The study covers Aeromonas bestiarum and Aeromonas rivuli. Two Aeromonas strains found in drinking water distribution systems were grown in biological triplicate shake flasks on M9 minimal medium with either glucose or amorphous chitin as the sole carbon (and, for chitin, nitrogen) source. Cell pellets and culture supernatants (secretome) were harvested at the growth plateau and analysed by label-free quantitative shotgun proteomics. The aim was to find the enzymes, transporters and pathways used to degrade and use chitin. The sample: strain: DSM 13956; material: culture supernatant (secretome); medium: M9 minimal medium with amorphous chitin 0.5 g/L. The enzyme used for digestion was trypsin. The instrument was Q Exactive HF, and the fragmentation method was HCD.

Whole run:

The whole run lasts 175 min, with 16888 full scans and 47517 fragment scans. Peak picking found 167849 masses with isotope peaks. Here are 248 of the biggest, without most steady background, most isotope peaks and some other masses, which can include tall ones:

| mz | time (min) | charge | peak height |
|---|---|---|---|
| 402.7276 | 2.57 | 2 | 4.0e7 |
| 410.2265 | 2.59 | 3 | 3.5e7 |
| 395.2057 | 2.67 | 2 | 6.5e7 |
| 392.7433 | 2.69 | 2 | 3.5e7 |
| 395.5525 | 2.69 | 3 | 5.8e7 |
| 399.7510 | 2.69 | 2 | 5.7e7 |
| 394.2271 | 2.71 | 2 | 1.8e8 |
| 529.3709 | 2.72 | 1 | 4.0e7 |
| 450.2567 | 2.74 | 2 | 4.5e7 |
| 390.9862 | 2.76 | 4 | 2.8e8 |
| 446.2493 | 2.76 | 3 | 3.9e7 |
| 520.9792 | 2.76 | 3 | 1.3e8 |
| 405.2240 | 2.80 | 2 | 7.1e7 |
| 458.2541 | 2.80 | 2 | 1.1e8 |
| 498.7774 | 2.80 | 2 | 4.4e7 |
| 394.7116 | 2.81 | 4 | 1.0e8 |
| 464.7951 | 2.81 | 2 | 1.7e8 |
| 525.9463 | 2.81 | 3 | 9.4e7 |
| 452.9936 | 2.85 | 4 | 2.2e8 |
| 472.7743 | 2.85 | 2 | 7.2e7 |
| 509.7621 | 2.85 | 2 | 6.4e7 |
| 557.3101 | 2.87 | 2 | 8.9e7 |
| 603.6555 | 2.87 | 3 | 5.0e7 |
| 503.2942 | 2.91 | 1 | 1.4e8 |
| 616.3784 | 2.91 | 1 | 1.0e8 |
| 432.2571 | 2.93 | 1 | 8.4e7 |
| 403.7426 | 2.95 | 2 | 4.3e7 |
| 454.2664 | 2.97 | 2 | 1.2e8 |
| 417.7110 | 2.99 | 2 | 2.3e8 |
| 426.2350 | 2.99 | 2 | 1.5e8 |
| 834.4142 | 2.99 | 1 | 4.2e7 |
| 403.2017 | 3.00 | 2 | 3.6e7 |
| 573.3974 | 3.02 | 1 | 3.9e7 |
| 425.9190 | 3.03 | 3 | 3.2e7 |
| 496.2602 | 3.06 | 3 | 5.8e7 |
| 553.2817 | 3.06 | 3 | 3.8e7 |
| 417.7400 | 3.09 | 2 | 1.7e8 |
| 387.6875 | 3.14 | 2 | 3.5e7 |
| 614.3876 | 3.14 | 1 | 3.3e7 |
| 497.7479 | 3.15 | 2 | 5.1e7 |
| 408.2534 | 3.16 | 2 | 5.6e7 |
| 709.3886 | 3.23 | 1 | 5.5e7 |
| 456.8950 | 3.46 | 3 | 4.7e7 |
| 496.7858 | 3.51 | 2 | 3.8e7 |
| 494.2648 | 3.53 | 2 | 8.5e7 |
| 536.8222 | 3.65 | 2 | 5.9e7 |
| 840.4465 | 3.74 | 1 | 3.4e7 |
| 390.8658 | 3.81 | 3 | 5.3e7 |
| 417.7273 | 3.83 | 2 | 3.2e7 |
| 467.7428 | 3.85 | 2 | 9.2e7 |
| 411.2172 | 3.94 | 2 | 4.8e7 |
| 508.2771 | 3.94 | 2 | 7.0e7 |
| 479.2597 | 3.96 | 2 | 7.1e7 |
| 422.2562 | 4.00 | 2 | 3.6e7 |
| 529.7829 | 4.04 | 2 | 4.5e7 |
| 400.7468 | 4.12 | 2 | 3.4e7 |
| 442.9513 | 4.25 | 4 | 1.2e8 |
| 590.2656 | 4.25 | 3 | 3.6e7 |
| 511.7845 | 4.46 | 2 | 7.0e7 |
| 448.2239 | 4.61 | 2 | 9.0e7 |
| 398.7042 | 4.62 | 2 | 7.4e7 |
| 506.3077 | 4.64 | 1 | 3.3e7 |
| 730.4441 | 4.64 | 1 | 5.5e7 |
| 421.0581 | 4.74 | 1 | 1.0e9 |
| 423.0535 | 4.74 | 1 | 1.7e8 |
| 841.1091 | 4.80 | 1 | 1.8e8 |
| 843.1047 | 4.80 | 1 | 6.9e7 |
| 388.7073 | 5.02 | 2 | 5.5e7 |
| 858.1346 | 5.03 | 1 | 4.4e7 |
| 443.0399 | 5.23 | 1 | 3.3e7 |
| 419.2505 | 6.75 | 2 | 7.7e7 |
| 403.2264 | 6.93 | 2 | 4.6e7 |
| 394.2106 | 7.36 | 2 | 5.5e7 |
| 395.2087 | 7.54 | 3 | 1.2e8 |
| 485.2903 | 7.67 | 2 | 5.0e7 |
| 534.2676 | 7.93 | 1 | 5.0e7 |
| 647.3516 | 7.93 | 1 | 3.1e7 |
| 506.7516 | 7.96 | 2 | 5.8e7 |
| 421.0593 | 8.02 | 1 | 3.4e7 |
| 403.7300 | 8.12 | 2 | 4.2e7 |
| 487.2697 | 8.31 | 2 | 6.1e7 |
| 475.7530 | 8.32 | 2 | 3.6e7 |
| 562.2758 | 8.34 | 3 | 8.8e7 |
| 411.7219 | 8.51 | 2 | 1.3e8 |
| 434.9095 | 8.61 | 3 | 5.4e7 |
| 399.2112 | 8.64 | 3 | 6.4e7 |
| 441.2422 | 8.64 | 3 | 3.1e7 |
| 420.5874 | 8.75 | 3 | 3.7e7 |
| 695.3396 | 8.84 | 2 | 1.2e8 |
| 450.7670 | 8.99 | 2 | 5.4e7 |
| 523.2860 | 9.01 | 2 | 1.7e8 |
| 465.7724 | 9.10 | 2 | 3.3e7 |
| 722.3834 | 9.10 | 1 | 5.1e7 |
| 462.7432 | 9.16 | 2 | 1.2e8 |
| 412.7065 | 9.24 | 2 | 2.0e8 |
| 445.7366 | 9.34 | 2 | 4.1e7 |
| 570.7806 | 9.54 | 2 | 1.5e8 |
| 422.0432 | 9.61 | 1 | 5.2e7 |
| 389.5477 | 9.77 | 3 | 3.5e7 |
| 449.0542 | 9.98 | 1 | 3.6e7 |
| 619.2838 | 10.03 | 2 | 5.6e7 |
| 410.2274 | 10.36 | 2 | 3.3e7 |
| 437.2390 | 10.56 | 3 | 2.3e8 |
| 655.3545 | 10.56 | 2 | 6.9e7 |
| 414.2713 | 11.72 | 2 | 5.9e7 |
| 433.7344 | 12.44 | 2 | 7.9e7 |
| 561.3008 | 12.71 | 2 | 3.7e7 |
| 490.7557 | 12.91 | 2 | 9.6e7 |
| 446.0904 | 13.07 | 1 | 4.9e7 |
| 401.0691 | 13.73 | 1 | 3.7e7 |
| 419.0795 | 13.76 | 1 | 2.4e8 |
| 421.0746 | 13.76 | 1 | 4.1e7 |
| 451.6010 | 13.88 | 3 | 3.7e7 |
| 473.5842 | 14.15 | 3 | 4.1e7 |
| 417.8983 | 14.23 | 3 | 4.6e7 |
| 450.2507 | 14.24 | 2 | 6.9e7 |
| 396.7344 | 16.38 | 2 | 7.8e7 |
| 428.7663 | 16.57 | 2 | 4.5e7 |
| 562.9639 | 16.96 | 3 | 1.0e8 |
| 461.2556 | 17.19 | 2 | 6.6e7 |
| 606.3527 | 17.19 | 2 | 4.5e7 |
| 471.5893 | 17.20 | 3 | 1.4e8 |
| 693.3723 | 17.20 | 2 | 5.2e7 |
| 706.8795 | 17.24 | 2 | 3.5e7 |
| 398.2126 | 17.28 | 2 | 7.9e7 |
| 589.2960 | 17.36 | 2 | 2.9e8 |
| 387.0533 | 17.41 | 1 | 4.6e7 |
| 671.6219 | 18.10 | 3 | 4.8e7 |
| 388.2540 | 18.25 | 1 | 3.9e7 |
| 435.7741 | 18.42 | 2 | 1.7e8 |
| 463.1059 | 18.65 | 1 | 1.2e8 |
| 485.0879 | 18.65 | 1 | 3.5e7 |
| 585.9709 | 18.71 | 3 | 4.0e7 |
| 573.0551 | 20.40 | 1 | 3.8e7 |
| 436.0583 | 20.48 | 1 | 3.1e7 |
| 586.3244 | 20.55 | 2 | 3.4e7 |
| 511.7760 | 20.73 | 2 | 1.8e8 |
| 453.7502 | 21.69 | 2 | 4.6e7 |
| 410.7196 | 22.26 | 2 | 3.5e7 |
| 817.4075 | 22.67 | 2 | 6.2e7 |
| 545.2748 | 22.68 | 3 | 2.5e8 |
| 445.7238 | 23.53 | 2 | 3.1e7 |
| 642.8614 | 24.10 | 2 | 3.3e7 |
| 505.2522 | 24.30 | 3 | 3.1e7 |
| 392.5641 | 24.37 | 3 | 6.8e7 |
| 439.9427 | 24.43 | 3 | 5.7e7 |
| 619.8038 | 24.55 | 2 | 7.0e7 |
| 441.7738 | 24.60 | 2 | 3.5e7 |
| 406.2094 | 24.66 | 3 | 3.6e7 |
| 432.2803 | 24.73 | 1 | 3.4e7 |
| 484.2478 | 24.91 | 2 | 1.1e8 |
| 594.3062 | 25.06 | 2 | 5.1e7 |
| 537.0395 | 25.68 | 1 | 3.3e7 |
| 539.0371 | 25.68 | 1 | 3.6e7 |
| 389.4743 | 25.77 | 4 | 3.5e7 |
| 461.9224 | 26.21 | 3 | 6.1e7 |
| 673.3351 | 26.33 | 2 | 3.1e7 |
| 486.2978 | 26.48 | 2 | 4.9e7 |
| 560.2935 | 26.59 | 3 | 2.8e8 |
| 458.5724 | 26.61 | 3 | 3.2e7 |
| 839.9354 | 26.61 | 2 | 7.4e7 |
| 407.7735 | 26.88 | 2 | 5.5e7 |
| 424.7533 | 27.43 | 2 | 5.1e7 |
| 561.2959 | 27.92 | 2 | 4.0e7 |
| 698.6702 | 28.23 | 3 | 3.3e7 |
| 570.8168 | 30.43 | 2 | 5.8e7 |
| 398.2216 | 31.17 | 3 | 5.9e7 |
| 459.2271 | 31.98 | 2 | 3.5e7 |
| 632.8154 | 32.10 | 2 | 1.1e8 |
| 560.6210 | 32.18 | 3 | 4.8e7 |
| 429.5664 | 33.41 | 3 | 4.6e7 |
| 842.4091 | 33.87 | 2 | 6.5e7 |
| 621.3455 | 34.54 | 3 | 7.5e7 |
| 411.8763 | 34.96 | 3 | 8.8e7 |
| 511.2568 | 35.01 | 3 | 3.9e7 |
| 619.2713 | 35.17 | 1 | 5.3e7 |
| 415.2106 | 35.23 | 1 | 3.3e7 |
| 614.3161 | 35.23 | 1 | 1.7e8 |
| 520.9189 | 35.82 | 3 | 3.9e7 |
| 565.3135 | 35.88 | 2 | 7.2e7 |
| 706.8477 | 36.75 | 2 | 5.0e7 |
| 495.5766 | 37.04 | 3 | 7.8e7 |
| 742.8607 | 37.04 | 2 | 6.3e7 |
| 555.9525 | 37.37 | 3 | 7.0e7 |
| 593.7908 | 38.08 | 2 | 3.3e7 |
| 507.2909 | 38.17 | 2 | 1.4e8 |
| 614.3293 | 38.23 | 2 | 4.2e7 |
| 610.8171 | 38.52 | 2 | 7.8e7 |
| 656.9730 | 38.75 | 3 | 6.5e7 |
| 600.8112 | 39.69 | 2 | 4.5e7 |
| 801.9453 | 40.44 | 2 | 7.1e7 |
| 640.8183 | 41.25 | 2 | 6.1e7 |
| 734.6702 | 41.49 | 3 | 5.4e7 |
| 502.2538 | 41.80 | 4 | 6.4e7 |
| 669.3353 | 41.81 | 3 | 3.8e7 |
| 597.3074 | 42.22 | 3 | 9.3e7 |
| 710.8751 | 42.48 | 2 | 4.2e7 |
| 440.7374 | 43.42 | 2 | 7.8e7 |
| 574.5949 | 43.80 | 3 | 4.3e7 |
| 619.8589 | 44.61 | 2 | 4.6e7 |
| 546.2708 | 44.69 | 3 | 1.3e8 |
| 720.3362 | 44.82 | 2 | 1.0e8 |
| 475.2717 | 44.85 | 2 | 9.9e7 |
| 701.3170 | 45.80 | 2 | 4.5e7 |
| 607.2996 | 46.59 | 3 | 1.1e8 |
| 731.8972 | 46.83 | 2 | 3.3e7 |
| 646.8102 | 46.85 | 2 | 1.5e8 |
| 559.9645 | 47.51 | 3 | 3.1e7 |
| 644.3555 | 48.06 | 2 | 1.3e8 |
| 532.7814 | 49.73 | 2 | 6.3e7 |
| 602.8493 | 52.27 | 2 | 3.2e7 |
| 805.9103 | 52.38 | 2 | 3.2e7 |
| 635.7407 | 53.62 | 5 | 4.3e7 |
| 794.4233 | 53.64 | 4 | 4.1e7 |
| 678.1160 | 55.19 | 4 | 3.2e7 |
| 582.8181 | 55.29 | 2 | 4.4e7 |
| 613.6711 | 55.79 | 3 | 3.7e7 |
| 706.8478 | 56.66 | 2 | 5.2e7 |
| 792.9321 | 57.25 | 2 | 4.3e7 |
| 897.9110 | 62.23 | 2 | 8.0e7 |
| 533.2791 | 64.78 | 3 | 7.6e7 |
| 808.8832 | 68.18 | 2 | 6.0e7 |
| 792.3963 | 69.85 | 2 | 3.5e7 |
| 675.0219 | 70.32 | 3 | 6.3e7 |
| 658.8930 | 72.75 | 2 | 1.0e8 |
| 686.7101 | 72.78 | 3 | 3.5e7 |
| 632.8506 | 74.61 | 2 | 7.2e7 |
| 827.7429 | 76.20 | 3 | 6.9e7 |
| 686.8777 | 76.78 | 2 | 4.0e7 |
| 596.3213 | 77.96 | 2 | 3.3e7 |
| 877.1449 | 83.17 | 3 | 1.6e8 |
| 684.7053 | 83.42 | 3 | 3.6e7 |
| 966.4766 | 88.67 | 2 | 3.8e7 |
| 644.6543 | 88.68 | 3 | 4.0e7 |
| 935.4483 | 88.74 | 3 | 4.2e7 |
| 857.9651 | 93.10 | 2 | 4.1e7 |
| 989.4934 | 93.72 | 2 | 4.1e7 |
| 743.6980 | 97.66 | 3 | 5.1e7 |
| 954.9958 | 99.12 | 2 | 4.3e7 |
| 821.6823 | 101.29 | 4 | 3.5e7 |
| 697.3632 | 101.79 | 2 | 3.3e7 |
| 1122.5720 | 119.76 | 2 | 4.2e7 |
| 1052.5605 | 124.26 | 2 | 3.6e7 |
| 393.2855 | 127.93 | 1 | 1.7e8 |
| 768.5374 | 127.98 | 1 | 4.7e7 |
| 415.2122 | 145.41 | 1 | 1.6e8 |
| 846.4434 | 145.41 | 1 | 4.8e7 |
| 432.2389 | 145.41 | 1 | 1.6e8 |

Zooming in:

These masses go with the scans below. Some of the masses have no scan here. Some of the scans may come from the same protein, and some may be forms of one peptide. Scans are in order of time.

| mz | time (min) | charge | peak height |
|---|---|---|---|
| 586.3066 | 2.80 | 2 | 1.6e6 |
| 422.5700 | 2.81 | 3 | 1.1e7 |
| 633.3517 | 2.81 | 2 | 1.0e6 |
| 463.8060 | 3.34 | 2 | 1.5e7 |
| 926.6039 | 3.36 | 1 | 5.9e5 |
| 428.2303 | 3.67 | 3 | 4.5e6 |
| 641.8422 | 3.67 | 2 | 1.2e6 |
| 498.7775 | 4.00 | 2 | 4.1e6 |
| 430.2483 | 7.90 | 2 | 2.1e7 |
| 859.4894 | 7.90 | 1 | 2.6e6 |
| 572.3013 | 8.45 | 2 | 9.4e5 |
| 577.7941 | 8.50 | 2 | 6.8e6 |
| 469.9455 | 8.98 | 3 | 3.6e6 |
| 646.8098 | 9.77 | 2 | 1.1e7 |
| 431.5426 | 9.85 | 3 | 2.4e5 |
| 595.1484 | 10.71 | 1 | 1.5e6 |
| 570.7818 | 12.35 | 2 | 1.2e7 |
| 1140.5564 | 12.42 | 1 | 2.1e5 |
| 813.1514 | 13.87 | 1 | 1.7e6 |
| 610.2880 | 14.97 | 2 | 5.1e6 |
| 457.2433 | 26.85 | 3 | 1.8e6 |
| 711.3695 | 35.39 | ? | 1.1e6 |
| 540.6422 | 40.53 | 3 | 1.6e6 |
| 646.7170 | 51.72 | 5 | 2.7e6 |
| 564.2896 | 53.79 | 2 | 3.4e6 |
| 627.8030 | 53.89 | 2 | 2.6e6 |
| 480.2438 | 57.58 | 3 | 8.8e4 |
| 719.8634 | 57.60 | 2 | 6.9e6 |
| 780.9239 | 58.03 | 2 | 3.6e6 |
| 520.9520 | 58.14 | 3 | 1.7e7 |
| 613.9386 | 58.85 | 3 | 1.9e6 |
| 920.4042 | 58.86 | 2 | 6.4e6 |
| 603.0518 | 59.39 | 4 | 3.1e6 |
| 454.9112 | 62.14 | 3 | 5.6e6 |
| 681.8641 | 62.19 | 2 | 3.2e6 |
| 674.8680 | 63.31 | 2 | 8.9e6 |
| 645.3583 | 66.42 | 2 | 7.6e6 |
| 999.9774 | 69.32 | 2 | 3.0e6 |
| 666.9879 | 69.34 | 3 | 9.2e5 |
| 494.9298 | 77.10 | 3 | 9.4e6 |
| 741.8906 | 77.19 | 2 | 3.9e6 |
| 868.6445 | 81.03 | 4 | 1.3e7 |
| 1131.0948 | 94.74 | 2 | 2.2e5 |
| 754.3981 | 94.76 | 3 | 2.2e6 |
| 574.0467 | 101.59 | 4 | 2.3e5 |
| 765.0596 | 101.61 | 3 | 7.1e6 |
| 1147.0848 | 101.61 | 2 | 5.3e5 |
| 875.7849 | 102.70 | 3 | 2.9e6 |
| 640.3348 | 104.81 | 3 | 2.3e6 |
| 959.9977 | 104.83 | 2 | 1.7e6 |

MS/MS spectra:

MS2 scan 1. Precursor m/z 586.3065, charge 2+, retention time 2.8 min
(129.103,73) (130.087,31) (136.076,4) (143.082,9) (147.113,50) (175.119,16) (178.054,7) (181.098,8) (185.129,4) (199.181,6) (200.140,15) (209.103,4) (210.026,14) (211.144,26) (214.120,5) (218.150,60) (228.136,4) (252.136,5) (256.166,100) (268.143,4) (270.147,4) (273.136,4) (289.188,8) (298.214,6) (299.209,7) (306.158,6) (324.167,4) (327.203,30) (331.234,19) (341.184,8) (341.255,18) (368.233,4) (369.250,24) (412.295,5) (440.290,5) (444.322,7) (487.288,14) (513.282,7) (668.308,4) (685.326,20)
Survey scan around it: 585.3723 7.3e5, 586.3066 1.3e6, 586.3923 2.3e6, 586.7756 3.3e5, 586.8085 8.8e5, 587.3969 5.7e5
Top hit: QRIDGDPTAAK - 99%
What each peak is: y1 +K 147.113, y2 +A 218.150, y3 +A 289.188, y5 +PT 487.288, b4 513.282, b6 +GD 685.326, y1-H2O 129.103, y1-NH3 130.087, y2-H2O 200.140, b2-NH3 268.143, internal PTA-H2O 252.136, internal PTA 270.147, internal PTAA 341.184

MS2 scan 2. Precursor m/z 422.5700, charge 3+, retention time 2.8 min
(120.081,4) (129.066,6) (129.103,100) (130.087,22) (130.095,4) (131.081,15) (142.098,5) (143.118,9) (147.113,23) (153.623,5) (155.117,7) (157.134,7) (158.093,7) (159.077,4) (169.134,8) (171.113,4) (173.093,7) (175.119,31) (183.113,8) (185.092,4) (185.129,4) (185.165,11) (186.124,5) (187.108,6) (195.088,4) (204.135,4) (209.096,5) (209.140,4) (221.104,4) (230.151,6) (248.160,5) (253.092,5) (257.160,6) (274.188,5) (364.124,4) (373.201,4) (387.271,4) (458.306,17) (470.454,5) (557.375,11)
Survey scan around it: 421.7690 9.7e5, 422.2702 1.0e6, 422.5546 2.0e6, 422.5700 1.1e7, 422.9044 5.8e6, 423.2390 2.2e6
Top hit: KAEQHDVALVR - 95%
What each peak is: y1 +R 175.119, y2 +V 274.188, y3 +L 387.271, y4 +A 458.306, y5 +V 557.375, y1-NH3 158.093, y2-NH3 257.160, b2-NH3 183.113

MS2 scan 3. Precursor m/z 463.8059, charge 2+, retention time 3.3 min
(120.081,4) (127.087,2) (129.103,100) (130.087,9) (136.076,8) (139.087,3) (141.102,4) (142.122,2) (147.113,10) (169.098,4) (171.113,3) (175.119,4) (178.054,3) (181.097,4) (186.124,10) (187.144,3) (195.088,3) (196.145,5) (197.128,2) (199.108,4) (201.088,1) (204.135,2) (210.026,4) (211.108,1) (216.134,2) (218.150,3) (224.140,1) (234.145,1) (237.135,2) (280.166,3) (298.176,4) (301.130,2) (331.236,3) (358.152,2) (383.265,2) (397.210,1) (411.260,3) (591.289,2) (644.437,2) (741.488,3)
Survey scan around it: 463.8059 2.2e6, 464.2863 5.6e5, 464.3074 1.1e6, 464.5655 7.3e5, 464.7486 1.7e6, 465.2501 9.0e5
Top hit: GKPTVILAK - 99%
What each peak is: y1 +K 147.113, y2 +A 218.150, y3 +L 331.236, y6 +TVI 644.437, y7 +P 741.488, b2 +GK 186.124, y1-H2O 129.103, y1-NH3 130.087, b2-NH3 169.098

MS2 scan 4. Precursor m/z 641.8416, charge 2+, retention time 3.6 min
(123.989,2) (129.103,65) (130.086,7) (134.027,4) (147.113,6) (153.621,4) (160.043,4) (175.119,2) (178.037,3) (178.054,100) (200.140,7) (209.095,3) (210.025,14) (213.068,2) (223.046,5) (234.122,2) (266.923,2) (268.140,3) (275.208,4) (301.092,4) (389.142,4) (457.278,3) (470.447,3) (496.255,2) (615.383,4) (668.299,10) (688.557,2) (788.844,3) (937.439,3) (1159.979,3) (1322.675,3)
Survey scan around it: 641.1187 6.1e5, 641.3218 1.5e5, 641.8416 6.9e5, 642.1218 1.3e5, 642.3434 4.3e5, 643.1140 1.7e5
Top hit: [Gln->pyro-Glu]-QRIDGDPTAAKK - 90%
What each peak is: y1 +K 147.113, y2 +K 275.208, y6 615.383, b2 +[Gln->pyro-Glu]-QR 268.140, b4 +ID 496.255, b6 +GD 668.299, b9 +PTA 937.439, y1-H2O 129.103, y1-NH3 130.086

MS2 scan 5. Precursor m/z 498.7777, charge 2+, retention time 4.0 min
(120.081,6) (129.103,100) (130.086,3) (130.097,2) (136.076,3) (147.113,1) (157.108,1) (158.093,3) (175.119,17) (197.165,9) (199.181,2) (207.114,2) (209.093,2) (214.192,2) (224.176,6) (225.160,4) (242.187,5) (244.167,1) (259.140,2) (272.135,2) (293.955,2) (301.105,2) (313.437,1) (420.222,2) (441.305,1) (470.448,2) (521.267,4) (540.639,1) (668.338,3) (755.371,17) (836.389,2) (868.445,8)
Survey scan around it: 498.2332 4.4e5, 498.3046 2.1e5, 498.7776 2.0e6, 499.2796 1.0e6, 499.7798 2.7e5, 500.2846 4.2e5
Top hit: KLSFTGSTR - 99%
What each peak is: y1 +R 175.119, y4 +GST 420.222, y5 +T 521.267, y6 +F 668.338, y7 +S 755.371, b2 +KL 242.187, y1-H2O 157.108, y1-NH3 158.093, y2-NH3 259.140, b2-H2O 224.176, b2-NH3 225.160, a2 214.192, immonium F 120.081

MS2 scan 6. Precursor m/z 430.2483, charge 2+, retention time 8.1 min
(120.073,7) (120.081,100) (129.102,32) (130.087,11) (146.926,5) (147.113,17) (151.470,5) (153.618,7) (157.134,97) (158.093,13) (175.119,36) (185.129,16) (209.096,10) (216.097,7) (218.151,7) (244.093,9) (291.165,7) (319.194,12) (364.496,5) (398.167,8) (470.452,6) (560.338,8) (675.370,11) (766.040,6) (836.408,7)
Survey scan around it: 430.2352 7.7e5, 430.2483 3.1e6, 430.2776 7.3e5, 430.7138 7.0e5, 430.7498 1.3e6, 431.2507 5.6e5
Top hit: ALDGAITAK - 90%
What each peak is: y1 +K 147.113, y2 +A 218.151, y3 +T 319.194, y6 +GAI 560.338, y7 +D 675.370, b2 +AL 185.129, y1-H2O 129.102, y1-NH3 130.087, a2 157.134, internal DGA 244.093

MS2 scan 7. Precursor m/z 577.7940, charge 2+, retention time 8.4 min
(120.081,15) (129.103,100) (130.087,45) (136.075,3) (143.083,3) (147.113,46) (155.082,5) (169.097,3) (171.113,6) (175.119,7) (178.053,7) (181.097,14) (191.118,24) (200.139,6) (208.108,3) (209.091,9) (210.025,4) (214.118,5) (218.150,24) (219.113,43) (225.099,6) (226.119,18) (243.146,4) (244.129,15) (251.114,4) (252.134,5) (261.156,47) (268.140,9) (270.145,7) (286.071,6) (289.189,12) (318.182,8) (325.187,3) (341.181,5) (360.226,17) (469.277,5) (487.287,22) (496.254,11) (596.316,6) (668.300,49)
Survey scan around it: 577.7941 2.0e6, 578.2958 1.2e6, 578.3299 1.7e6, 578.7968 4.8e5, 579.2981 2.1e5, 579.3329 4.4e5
Relative to scan 1, this peptide measures about 17.03 Da lighter. Recurring here: scan 1's y1, y2, y3 and y5. Moved by the same mass: that scan's b4 to 496.254, b6 to 668.300.
Top hit: [Gln->pyro-Glu]-QRIDGDPTAAK - 99%
What each peak is: y1 +K 147.113, y2 +A 218.150, y3 +A 289.189, y5 +PT 487.287, b2 +[Gln->pyro-Glu]-QR 268.140, b4 +ID 496.254, b6 +GD 668.300, y1-H2O 129.103, y1-NH3 130.087, y2-H2O 200.139, y5-H2O 469.277, b2-NH3 251.114, internal TAA-H2O 226.119, internal TAA 244.129, internal PTA-H2O 252.134, internal PTA 270.145, internal PTAA 341.181

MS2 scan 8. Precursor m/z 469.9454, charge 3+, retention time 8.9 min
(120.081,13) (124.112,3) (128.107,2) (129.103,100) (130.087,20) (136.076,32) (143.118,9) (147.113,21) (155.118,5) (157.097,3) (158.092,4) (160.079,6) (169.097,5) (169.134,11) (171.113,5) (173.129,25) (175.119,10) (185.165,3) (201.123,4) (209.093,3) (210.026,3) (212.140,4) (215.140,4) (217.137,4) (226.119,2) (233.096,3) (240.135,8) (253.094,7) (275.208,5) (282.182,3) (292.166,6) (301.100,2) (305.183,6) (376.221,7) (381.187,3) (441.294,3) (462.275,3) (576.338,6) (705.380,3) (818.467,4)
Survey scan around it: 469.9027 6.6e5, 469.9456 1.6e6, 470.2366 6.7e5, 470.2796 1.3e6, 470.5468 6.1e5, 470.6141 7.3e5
Top hit: KGIYKLETVAGTK - 99%
What each peak is: y1 +K 147.113, y3 +GT 305.183, y4 +A 376.221, y6 +TV 576.338, y7 +E 705.380, y8 +L 818.467, b4 462.275, y1-H2O 129.103, y1-NH3 130.087, b2-NH3 169.097, b3-NH3 282.182, immonium Y 136.076

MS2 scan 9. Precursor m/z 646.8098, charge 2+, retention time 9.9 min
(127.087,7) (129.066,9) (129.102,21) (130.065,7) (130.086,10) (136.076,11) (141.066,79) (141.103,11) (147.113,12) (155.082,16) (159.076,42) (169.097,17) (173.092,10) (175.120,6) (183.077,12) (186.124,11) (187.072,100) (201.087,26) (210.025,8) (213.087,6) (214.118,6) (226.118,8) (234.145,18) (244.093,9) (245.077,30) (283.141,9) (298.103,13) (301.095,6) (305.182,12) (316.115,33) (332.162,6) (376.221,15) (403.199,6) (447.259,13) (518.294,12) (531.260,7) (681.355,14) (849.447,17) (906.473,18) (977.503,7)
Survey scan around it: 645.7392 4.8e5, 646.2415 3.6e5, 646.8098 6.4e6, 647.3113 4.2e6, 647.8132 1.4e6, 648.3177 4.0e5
Top hit: ADEAGPAYAAAASK - 99%
What each peak is: y1 +K 147.113, y2 +S 234.145, y3 +A 305.182, y4 +A 376.221, y5 +A 447.259, y6 +A 518.294, y7 +Y 681.355, y9 +PA 849.447, y10 +G 906.473, y11 +A 977.503, b2 +AD 187.072, b3 +E 316.115, y1-H2O 129.102, y1-NH3 130.086, b3-H2O 298.103, a2 159.076, internal GP-CO 127.087, internal AG 129.066, internal PA-CO 141.103, internal GP 155.082, internal PA 169.097, internal EA-CO 173.092, internal EA-H2O 183.077, internal EA 201.087, internal AAA 214.118, internal AGP 226.118, internal DE 245.077, internal PAY 332.162, internal PAYA 403.199, immonium Y 136.076

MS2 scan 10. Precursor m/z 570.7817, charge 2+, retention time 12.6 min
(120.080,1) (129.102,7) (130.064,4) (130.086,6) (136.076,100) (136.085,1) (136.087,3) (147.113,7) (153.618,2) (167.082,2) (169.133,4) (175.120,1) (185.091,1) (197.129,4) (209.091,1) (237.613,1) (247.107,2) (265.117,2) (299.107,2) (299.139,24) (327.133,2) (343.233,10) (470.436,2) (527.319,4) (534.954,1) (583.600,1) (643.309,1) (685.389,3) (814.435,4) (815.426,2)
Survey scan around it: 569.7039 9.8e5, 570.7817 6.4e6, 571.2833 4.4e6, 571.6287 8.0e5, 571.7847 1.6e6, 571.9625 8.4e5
Top hit: YYEGTPSPVK - 99%
What each peak is: y1 +K 147.113, y3 +PV 343.233, y5 +PS 527.319, y7 +GT 685.389, y8 +E 814.435, b2 +YY 327.133, y1-H2O 129.102, y1-NH3 130.086, a2 299.139, internal PS-H2O 167.082, internal PV-CO 169.133, internal PS 185.091, internal PV 197.129, immonium Y 136.076

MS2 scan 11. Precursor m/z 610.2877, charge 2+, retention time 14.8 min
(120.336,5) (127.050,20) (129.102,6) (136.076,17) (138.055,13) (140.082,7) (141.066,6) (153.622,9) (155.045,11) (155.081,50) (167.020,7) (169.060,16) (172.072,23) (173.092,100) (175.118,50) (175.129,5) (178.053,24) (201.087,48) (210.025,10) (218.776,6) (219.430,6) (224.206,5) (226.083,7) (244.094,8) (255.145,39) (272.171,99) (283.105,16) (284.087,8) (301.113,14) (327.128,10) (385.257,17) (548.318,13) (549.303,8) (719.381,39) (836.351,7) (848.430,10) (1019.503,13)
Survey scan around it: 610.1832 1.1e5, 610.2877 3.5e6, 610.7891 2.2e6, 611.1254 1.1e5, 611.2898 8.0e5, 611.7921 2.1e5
Top hit: AEGNEGNYLPR - 98%
What each peak is: y1 +R 175.118, y2 +P 272.171, y3 +L 385.257, y4 +Y 548.318, y6 +GN 719.381, y7 +E 848.430, y9 +GN 1019.503, b2 +AE 201.087, y2-NH3 255.145, a2 173.092, internal GN 172.072, internal NE-H2O 226.083, internal NE 244.094, internal EGN-H2O 283.105, internal EGN 301.113, immonium Y 136.076

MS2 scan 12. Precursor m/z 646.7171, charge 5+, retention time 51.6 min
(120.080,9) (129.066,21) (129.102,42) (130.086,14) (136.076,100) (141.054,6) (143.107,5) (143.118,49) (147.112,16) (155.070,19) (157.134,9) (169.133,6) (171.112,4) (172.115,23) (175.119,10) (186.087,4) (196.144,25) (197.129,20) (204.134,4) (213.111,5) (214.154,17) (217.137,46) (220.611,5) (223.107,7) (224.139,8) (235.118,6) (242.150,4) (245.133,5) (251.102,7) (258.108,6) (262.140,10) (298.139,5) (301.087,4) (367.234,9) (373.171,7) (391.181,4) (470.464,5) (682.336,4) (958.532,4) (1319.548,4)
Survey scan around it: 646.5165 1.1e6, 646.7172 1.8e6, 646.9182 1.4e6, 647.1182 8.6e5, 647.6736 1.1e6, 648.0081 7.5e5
Top hit: QIGIYSPHGQQYTPQDRDIVSYYKEDK picked at isotope +1 - 55%
What each peak is: y1 +K 147.112, y2 +D 262.140, y3 +E 391.181, y5 +YK 682.336, b2 +QI 242.150, y1-H2O 129.102, y1-NH3 130.086, y3-H2O 373.171, b2-H2O 224.139, a2 214.154, immonium Y 136.076

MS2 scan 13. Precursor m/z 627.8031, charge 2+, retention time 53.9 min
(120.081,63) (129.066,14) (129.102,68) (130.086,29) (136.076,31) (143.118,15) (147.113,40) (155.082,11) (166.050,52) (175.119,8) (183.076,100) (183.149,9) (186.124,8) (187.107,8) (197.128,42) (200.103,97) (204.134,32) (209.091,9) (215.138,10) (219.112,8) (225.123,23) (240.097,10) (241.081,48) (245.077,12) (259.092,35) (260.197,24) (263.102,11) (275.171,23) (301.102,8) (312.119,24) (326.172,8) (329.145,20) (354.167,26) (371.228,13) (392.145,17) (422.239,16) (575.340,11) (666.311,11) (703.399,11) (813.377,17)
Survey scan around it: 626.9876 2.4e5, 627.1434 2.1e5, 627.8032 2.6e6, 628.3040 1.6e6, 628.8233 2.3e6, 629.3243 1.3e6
Top hit: AQELFDEFAGK - 99%
What each peak is: y1 +K 147.113, y2 +G 204.134, y3 +A 275.171, y4 +F 422.239, y6 +DE 666.311, y7 +F 813.377, b2 +AQ 200.103, b3 +E 329.145, y1-H2O 129.102, y1-NH3 130.086, y2-H2O 186.124, y2-NH3 187.107, b2-NH3 183.076, b3-NH3 312.119, internal AG 129.066, internal FA 219.112, internal DE 245.077, internal FD 263.102, internal FDE 392.145, immonium F 120.081

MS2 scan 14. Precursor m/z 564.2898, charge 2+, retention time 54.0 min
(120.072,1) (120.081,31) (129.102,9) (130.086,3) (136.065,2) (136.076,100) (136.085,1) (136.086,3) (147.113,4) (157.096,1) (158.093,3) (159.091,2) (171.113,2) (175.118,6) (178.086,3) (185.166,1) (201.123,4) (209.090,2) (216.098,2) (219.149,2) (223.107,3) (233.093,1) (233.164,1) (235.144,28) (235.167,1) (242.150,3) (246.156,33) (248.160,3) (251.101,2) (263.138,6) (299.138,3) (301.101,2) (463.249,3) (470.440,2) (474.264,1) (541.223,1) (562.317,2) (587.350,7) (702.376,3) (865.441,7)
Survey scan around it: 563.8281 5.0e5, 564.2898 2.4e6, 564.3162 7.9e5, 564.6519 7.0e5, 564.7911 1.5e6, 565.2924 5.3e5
Top hit: VYYDLLDAR - 99%
What each peak is: y1 +R 175.118, y2 +A 246.156, y4 +LD 474.264, y5 +L 587.350, y6 +D 702.376, y7 +Y 865.441, b2 +VY 263.138, b4 +YD 541.223, y1-NH3 158.093, a2 235.144, immonium Y 136.076

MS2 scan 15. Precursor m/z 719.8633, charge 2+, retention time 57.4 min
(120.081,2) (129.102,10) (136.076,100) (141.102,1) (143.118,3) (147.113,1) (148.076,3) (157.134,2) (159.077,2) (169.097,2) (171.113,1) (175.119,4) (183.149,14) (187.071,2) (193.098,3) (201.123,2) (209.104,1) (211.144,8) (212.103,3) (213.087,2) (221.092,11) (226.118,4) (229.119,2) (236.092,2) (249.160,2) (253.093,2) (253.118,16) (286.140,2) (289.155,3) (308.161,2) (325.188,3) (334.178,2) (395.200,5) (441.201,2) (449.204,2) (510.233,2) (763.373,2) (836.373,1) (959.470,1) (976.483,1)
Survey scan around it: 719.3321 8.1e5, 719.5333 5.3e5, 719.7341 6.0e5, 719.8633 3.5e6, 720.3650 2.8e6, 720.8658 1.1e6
Top hit: YGIDADKVNPLYA - 99%
What each peak is: y2 +YA 253.118, b2 +YG 221.092, b3 +I 334.178, b4 +D 449.204, b7 +ADK 763.373, b9 +VN 976.483, a2 193.098, internal GI-CO 143.118, internal DA-CO 159.077, internal GI 171.113, internal PL-CO 183.149, internal DA 187.071, internal ID-CO 201.123, internal PL 211.144, internal NP 212.103, internal ID 229.119, internal GID 286.140, internal NPL 325.188, immonium Y 136.076

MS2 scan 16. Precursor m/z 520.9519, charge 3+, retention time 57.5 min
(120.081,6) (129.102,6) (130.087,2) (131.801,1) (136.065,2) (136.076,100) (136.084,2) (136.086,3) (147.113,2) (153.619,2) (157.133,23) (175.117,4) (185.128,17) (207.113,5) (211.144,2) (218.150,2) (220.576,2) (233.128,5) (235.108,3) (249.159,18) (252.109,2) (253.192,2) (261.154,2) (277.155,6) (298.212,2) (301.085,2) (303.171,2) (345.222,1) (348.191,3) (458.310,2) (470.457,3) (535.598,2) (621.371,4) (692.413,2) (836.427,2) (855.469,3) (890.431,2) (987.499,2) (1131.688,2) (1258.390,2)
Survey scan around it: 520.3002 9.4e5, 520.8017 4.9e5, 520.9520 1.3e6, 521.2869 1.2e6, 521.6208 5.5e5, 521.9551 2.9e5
Top hit: YLALLPYTDLHNK - 99%
What each peak is: y1 +K 147.113, y2 +N 261.154, y7 890.431, y8 +P 987.499, b2 +YL 277.155, b3 +A 348.191, y1-H2O 129.102, y1-NH3 130.087, a2 249.159, internal LP 211.144, internal HN 252.109, internal LAL 298.212, immonium Y 136.076
Another precursor seems to contribute: LAYAYLLGR/2 at m/z 520.30, with y1 175.117, b2 185.128, y3 345.222, y4 458.310, y5 621.371, y6 692.413, y7 855.469

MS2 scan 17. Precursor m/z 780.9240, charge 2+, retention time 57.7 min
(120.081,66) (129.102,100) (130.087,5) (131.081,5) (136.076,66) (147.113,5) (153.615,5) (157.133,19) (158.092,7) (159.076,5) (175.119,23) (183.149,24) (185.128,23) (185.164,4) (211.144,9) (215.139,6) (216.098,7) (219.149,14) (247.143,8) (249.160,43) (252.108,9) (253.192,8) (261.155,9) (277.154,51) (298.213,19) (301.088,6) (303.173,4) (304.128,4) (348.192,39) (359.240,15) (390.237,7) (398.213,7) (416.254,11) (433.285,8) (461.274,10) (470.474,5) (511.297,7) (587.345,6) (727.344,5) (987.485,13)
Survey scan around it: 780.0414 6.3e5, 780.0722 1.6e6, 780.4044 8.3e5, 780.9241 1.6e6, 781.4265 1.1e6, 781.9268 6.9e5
The same neutral mass as scan 16, at another charge and at about the same time. Shared peaks include that scan's b2, b3, y1, y2 and y8.
Top hit: YLALLPYTDLHNK - 99%
What each peak is: y1 +K 147.113, y2 +N 261.155, y3 +H 398.213, y4 +L 511.297, y8 987.485, b2 +YL 277.154, b3 +A 348.192, b4 +L 461.274, y1-H2O 129.102, y1-NH3 130.087, a2 249.160, internal LAL 298.213, internal PYTDLH 727.344, immonium Y 136.076

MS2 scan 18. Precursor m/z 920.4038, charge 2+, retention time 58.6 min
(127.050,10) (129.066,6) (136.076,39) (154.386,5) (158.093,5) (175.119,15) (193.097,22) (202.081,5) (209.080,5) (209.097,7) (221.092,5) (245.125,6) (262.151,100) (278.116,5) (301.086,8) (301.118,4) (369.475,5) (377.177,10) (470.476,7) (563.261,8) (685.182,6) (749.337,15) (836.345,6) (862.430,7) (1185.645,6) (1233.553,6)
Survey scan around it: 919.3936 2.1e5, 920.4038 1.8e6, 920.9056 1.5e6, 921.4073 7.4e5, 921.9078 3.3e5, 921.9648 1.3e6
Top hit: GYGNSQGANEIWWDSR - 99%
What each peak is: y1 +R 175.119, y2 +S 262.151, y3 +D 377.177, y4 +W 563.261, y5 +W 749.337, y6 +I 862.430, y10 1233.553, b2 +GY 221.092, b3 +G 278.116, y1-NH3 158.093, y2-NH3 245.125, a2 193.097, internal GA 129.066, internal NS 202.081, immonium Y 136.076

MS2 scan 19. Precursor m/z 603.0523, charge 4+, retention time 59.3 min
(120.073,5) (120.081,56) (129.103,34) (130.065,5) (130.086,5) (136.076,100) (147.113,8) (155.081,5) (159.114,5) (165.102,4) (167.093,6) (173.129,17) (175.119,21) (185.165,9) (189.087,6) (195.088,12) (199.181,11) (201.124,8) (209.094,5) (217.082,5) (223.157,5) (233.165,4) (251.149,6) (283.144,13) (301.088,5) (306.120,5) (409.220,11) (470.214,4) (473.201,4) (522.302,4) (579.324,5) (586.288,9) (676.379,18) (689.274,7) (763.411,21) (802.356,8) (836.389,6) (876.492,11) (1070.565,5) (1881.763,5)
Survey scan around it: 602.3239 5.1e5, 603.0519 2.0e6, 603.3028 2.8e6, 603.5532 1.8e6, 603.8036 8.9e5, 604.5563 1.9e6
Top hit: SEKDGGDLVYFQGHISPGIYAR - 99%
What each peak is: y1 +R 175.119, y3 +YA 409.220, y4 +I 522.302, y5 +G 579.324, y6 +P 676.379, y7 +S 763.411, y8 +I 876.492, y10 +GH 1070.565, b2 +SE 217.082, b7 689.274, b8 +L 802.356, a2 189.087, internal PG 155.081, internal GH-CO 167.093, internal IS-CO 173.129, internal GH 195.088, internal IS 201.124, internal HI-CO 223.157, internal HI 251.149, internal FQGH 470.214, immonium F 120.081, immonium Y 136.076

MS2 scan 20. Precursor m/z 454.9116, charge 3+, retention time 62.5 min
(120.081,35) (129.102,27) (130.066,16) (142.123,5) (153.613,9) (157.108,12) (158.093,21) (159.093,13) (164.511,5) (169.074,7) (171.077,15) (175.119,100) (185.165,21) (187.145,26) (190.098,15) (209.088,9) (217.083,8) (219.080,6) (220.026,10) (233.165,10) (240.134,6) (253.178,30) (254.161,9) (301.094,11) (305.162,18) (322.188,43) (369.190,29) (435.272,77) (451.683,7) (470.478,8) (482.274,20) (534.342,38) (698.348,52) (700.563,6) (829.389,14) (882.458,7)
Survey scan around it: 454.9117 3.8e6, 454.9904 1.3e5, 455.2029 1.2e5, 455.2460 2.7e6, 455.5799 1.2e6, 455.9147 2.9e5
Top hit: RPDLTDMVIFR - 99%
What each peak is: y1 +R 175.119, y2 +F 322.188, y3 +I 435.272, y4 +V 534.342, b2 +RP 254.161, b3 +D 369.190, b4 +L 482.274, b6 +TD 698.348, b7 +M 829.389, y1-H2O 157.108, y1-NH3 158.093, y2-NH3 305.162, internal TD 217.083, immonium F 120.081

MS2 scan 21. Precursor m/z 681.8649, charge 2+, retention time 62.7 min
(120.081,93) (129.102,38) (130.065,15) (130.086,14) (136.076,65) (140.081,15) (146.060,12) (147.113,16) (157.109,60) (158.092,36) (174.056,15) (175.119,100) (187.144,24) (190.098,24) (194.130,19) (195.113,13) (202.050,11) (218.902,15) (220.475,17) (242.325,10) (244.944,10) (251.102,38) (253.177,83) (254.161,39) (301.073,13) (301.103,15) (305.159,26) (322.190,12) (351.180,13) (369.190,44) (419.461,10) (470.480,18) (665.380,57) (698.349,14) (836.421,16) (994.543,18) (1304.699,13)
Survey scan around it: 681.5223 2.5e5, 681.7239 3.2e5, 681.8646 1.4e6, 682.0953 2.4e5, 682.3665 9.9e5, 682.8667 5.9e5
Same neutral mass as scan 20, in a different charge state and at about the same time. Recurring here: that scan's b2, b3, b6, y1 and y2.
Top hit: RPDLTDMVIFR - 99%
What each peak is: y1 +R 175.119, y2 +F 322.190, y5 +MVI 665.380, y8 +LTD 994.543, b2 +RP 254.161, b3 +D 369.190, b6 +LTD 698.349, y1-H2O 157.109, y1-NH3 158.092, y2-NH3 305.159, b3-H2O 351.180, immonium F 120.081

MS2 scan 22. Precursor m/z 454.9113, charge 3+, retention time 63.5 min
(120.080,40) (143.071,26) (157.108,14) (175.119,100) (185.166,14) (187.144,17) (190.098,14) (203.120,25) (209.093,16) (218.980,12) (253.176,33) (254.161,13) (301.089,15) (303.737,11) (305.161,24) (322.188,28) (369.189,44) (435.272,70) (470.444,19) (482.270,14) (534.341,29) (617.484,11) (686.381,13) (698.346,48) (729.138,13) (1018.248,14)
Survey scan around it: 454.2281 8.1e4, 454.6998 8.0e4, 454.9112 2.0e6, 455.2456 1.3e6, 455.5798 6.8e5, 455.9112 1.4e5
Same precursor as scan 20. Recurring here: that scan's b2, b3, b4, b6, y1, y2, y3 and y4.
Top hit: RPDLTDMVIFR - 99%
What each peak is: y1 +R 175.119, y2 +F 322.188, y3 +I 435.272, y4 +V 534.341, b2 +RP 254.161, b3 +D 369.189, b4 +L 482.270, b6 +TD 698.346, y1-H2O 157.108, y2-NH3 305.161, immonium F 120.080

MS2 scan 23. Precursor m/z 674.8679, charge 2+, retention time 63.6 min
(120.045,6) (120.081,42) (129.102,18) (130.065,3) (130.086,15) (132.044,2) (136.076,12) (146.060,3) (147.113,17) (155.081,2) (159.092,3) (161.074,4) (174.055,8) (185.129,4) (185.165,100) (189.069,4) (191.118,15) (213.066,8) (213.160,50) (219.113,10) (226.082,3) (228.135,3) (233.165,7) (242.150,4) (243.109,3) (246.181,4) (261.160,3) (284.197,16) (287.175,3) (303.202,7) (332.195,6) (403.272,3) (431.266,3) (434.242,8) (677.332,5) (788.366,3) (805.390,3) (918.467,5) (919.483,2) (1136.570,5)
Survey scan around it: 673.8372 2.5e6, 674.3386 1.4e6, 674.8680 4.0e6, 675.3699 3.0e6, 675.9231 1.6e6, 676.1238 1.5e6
Top hit: VIAFLQNEMGVK - 99%
What each peak is: y1 +K 147.113, y2 +V 246.181, y3 +G 303.202, y4 +M 434.242, y6 +NE 677.332, y7 +Q 805.390, y8 +L 918.467, y10 +AF 1136.570, b2 +VI 213.160, b3 +A 284.197, b4 +F 431.266, y1-H2O 129.102, y1-NH3 130.086, y7-NH3 788.366, a2 185.165, a4 403.272, internal MG-CO 161.074, internal IA 185.129, internal MG 189.069, internal AF-CO 191.118, internal AF 219.113, internal FL-CO 233.165, internal LQ 242.150, internal QN 243.109, internal FL 261.160, internal IAF 332.195, immonium F 120.081

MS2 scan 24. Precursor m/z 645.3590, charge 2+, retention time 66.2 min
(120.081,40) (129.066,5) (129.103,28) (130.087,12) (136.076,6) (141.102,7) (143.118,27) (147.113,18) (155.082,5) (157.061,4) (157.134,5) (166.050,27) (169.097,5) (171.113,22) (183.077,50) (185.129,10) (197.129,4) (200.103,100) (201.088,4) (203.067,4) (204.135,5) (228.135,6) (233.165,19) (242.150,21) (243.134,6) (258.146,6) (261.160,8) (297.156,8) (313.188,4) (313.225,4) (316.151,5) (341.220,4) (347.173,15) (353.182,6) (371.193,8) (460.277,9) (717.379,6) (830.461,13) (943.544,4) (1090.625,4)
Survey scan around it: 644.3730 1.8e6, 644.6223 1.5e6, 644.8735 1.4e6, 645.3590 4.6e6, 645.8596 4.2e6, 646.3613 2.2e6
Top hit: AQFILEQLAEK - 99%
What each peak is: y1 +K 147.113, y4 +LAE 460.277, y6 +EQ 717.379, y7 +L 830.461, y8 +I 943.544, y9 +F 1090.625, b2 +AQ 200.103, b3 +F 347.173, y1-H2O 129.103, y1-NH3 130.087, y2-H2O 258.146, b2-NH3 183.077, internal LA-CO 157.134, internal LA 185.129, internal AE 201.088, internal FI-CO 233.165, internal QL 242.150, internal LE 243.134, internal FI 261.160, internal QLA 313.188, internal LEQ-H2O 353.182, internal LEQ 371.193, immonium F 120.081

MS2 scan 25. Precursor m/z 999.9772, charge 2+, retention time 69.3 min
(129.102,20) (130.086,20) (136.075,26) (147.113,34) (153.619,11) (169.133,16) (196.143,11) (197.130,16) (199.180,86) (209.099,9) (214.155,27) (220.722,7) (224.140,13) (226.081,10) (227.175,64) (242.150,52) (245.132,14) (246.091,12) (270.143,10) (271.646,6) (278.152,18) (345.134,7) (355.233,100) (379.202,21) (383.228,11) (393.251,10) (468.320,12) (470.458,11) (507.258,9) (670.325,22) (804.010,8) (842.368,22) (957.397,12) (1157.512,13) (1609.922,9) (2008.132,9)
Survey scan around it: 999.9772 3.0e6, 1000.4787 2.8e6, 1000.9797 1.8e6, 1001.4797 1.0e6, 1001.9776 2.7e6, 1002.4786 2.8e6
Top hit: LIQLMNETVDGDYQTMK - 99%
What each peak is: y1 +K 147.113, y2 +M 278.152, y3 +T 379.202, y4 +Q 507.258, y5 +Y 670.325, y7 +GD 842.368, y8 +D 957.397, y10 +TV 1157.512, b2 +LI 227.175, b3 +Q 355.233, b4 +L 468.320, y1-H2O 129.102, y1-NH3 130.086, a2 199.180, internal IQ-CO 214.155, internal IQ 242.150, internal LM 245.132, internal MN 246.091, immonium Y 136.075

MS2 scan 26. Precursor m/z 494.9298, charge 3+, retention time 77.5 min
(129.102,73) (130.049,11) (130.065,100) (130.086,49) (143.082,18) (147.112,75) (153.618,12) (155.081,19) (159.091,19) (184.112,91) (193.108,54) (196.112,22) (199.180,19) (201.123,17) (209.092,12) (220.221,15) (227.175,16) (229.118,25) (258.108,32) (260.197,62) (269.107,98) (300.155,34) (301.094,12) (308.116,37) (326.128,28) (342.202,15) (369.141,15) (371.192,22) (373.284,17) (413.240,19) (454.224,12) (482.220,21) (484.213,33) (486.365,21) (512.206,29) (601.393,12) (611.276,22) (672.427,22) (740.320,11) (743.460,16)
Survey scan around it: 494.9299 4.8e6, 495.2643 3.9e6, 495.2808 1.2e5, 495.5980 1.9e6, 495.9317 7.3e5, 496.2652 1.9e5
Top hit: HMGWVEAADLIIK - 99%
What each peak is: y1 +K 147.112, y2 +I 260.197, y3 +I 373.284, y4 +L 486.365, y5 +D 601.393, y6 +A 672.427, y7 +A 743.460, b2 +HM 269.107, b3 +G 326.128, b4 +W 512.206, b5 +V 611.276, b6 +E 740.320, y1-H2O 129.102, y1-NH3 130.086, b3-H2O 308.116, a4 484.213, internal AA 143.082, internal LI-CO 199.180, internal VE-CO 201.123, internal LI 227.175, internal VE 229.118, internal AAD 258.108, internal VEA 300.155, internal DLI 342.202, internal VEAA 371.192, internal ADLI 413.240, immonium W 159.091

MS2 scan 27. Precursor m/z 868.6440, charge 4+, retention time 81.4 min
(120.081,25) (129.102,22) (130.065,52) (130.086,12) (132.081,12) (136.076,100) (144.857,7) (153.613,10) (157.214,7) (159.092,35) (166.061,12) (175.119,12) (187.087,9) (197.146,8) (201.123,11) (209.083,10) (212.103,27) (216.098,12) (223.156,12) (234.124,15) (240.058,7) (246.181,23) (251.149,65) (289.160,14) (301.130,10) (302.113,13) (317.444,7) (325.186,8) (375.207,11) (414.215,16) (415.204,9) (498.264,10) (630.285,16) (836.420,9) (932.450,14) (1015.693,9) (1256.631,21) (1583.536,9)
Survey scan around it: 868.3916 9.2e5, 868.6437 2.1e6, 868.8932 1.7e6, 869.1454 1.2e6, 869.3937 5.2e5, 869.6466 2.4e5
Top hit: LHYTDYNNDISQGGGWTEYPNIFASEHDVK picked at isotope +1 - 55%
What each peak is: y2 +VK 246.181, y4 +HD 498.264, y8 932.450, y11 +PNI 1256.631, b2 +LH 251.149, b3 +Y 414.215, b5 +TD 630.285, y1-H2O 129.102, y1-NH3 130.086, a2 223.156, internal IS 201.123, internal PN 212.103, internal SQ 216.098, internal HY 301.130, internal PNI 325.186, immonium F 120.081, immonium Y 136.076, immonium W 159.092

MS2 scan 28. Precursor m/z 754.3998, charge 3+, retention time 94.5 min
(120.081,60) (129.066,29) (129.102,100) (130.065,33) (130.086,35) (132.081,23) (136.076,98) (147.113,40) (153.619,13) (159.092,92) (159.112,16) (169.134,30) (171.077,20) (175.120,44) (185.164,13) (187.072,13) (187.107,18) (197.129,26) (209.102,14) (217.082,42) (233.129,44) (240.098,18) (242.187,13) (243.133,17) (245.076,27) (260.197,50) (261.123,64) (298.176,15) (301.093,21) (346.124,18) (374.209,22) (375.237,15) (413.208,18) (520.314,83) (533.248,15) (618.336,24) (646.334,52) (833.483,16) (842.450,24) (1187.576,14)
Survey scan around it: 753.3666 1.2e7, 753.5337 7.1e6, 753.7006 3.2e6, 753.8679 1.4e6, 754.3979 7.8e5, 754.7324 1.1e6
Top hit: DRFNLPVTDEQLEALPYLK - 90%
What each peak is: y1 +K 147.113, y2 +L 260.197, y4 +PY 520.314, y7 +EAL 833.483, b4 533.248, b5 +L 646.334, b7 +PV 842.450, b10 +TDE 1187.576, y1-H2O 129.102, y1-NH3 130.086, y2-H2O 242.187, a5 618.336, internal PVT 298.176, internal TDE 346.124, internal LPY 374.209, immonium F 120.081, immonium Y 136.076

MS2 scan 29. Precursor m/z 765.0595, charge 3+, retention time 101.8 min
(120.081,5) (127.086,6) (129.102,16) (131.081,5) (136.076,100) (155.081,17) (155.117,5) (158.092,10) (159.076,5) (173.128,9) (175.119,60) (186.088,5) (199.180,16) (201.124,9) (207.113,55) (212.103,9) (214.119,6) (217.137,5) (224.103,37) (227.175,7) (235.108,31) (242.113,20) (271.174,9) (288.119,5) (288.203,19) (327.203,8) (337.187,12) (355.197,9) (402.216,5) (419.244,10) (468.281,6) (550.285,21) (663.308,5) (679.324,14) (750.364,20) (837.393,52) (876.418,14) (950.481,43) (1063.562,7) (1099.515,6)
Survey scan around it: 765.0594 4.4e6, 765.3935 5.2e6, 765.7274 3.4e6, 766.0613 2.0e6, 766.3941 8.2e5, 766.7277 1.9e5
Top hit: YAGQDKVNPGSLILSAEMMLR - 99%
What each peak is: y1 +R 175.119, y2 +L 288.203, y3 +M 419.244, y4 +M 550.285, y5 +E 679.324, y6 +A 750.364, y7 +S 837.393, y8 +L 950.481, y9 +I 1063.562, b2 +YA 235.108, b6 663.308, b8 +VN 876.418, y1-NH3 158.092, y2-NH3 271.174, y3-NH3 402.216, b11-H2O 1099.515, a2 207.113, internal PG-CO 127.086, internal SA-CO 131.081, internal PG 155.081, internal SA 159.076, internal SL-CO 173.128, internal GQ 186.088, internal LI-CO 199.180, internal SL 201.124, internal NP 212.103, internal VN 214.119, internal PGS-H2O 224.103, internal LI 227.175, internal PGS 242.113, internal SAE 288.119, internal PGSL 355.197, internal PGSLI 468.281, immonium Y 136.076

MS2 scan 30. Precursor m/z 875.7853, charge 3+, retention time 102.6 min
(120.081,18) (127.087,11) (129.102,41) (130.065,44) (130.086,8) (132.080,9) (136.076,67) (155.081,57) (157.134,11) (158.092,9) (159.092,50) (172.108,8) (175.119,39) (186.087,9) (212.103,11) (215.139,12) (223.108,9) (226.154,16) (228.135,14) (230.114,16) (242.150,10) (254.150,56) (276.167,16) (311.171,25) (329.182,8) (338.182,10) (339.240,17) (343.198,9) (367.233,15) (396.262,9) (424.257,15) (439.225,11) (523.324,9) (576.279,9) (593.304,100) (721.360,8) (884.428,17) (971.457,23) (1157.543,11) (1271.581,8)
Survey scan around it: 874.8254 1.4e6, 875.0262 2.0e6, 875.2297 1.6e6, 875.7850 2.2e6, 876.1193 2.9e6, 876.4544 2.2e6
Top hit: GGLTQLYVPGVIGVNWSYQPGTYR - 90%
What each peak is: y1 +R 175.119, y2 +Y 338.182, y5 +PGT 593.304, y6 +Q 721.360, y7 +Y 884.428, y8 +S 971.457, y9 +W 1157.543, y10 +N 1271.581, b3 +GGL 228.135, b4 +T 329.182, y1-NH3 158.092, y5-NH3 576.279, b4-H2O 311.171, internal PG-CO 127.087, internal PG 155.081, internal TQ-H2O 212.103, internal LT 215.139, internal TQ 230.114, internal QL 242.150, internal VPG 254.150, internal LTQ 343.198, internal PGVI 367.233, internal PGVIG 424.257, internal PGVIGV 523.324, immonium Y 136.076, immonium W 159.092

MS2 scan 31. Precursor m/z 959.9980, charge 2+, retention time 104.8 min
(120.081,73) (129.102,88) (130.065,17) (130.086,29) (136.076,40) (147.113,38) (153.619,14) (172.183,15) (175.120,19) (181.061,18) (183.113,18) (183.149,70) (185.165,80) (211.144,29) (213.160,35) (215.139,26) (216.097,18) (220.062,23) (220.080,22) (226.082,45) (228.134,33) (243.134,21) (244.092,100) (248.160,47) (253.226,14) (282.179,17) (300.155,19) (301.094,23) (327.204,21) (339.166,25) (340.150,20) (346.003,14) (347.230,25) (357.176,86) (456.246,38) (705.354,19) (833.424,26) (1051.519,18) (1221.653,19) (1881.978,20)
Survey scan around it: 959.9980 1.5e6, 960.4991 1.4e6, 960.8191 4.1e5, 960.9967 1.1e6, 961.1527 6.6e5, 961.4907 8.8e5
Top hit: VINELEGLFAGAGWDVTK - 99%
What each peak is: y1 +K 147.113, y2 +T 248.160, y3 +V 347.230, y6 +GWD 705.354, y8 +GA 833.424, y10 +FA 1051.519, b2 +VI 213.160, b3 +N 327.204, b4 +E 456.246, y1-H2O 129.102, y1-NH3 130.086, a2 185.165, internal LEG 300.155, internal INE-H2O 339.166, internal INE 357.176, immonium F 120.081

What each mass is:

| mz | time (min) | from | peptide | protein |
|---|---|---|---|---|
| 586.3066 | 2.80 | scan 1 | QRIDGDPTAAK | OprD family porin (A0AAP4J8E2) |
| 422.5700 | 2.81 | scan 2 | KAEQHDVALVR | sucA |
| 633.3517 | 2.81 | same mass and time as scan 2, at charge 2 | KAEQHDVALVR | sucA |
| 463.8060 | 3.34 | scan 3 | GKPTVILAK | aceE |
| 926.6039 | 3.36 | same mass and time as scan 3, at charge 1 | GKPTVILAK | aceE |
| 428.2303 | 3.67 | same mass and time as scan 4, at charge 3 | [Gln->pyro-Glu]-QRIDGDPTAAKK | OprD family porin (A0AAP4J8E2) |
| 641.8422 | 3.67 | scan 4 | [Gln->pyro-Glu]-QRIDGDPTAAKK | OprD family porin (A0AAP4J8E2) |
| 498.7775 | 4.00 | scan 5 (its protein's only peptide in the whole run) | KLSFTGSTR | NAD-dependent succinate-semialdehyde dehydrogenase (A0ABT7PWC6) (rests on one peptide) |
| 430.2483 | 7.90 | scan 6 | ALDGAITAK | OprD family porin (A0AAP4J8E2) |
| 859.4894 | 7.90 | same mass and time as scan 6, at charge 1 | ALDGAITAK | OprD family porin (A0AAP4J8E2) |
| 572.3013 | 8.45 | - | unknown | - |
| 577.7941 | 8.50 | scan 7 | [Gln->pyro-Glu]-QRIDGDPTAAK | OprD family porin (A0AAP4J8E2) |
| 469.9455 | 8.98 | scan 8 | KGIYKLETVAGTK | a variant or close relative of aceE |
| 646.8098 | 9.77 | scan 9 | ADEAGPAYAAAASK | OprD family porin (A0AAP4J8E2) |
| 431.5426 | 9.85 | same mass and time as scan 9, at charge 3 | ADEAGPAYAAAASK | OprD family porin (A0AAP4J8E2) |
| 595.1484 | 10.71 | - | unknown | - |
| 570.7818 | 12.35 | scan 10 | YYEGTPSPVK | icd |
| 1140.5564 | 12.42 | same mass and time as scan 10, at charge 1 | YYEGTPSPVK | icd |
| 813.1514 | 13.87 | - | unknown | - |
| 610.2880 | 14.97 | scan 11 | AEGNEGNYLPR | OprD family porin (A0AAP4J8E2) |
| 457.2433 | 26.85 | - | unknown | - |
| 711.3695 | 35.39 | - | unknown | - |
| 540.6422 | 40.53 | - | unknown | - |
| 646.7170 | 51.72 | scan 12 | QIGIYSPHGQQYTPQDRDIVSYYKEDK picked at isotope +1 (uncertain) | aceE, if the peptide is right |
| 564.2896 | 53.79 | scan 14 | VYYDLLDAR | sucA |
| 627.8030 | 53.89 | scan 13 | AQELFDEFAGK | sucA |
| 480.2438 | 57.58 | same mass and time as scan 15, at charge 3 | YGIDADKVNPLYA | aceE |
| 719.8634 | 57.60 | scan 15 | YGIDADKVNPLYA | aceE |
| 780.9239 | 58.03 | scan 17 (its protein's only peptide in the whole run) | YLALLPYTDLHNK | rpsR (rests on one peptide) |
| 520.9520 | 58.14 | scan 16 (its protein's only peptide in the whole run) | YLALLPYTDLHNK | rpsR (rests on one peptide) |
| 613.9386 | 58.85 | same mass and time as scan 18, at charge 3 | GYGNSQGANEIWWDSR | OprD family porin (A0AAP4J8E2) |
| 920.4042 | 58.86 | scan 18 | GYGNSQGANEIWWDSR | OprD family porin (A0AAP4J8E2) |
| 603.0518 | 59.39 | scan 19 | SEKDGGDLVYFQGHISPGIYAR | aceE |
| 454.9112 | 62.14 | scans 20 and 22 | RPDLTDMVIFR | icd |
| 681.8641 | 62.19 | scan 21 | RPDLTDMVIFR | icd |
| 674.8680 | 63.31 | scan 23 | VIAFLQNEMGVK | icd |
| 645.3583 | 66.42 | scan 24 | AQFILEQLAEK | aceE |
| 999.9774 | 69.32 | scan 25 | LIQLMNETVDGDYQTMK | aceE |
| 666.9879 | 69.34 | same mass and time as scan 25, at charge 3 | LIQLMNETVDGDYQTMK | aceE |
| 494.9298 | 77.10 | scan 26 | HMGWVEAADLIIK | icd |
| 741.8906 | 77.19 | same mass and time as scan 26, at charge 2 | HMGWVEAADLIIK | icd |
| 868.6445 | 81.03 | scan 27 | LHYTDYNNDISQGGGWTEYPNIFASEHDVK picked at isotope +1 (uncertain) | OprD family porin (A0AAP4J8E2), if the peptide is right |
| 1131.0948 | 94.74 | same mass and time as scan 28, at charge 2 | DRFNLPVTDEQLEALPYLK | aceE |
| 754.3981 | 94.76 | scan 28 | DRFNLPVTDEQLEALPYLK | aceE |
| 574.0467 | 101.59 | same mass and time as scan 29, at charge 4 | YAGQDKVNPGSLILSAEMMLR | icd |
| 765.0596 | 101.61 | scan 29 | YAGQDKVNPGSLILSAEMMLR | icd |
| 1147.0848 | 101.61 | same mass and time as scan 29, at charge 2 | YAGQDKVNPGSLILSAEMMLR | icd |
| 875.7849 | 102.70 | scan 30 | GGLTQLYVPGVIGVNWSYQPGTYR | OprD family porin (A0AAP4J8E2) |
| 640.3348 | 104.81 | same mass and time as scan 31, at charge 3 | VINELEGLFAGAGWDVTK | aceE |
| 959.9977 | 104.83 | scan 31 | VINELEGLFAGAGWDVTK | aceE |

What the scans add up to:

- Scans 1, 4, 6, 7, 9, 11, 18 and 30: 7 peptides of OprD family porin (OB935_18390, A0AAP4J8E2, Aeromonas bestiarum). These scans cover residues 28-41, 60-71, 156-188, 335-345 and 349-364 of its 481 residues. Scan 27 may belong here too.
- Scans 2, 13 and 14: 3 peptides of 2-oxoglutarate dehydrogenase E1 component (sucA, A0AAW7ID20, Aeromonas bestiarum). These scans cover residues 278-288, 827-835 and 837-847 of its 936 residues.
- Scans 3, 8, 15, 19, 24, 25, 28 and 31: 8 peptides of Pyruvate dehydrogenase E1 component (aceE, A0AAP4JE26, Aeromonas bestiarum) or of its close relatives. Scan 12 may belong here too.
- Scans 10, 20, 21, 22, 23, 26 and 29: 5 peptides of Isocitrate dehydrogenase [NADP] (icd, A0AAP4J966, Aeromonas bestiarum). These scans cover residues 134-154, 176-187 and 346-379 of its 417 residues.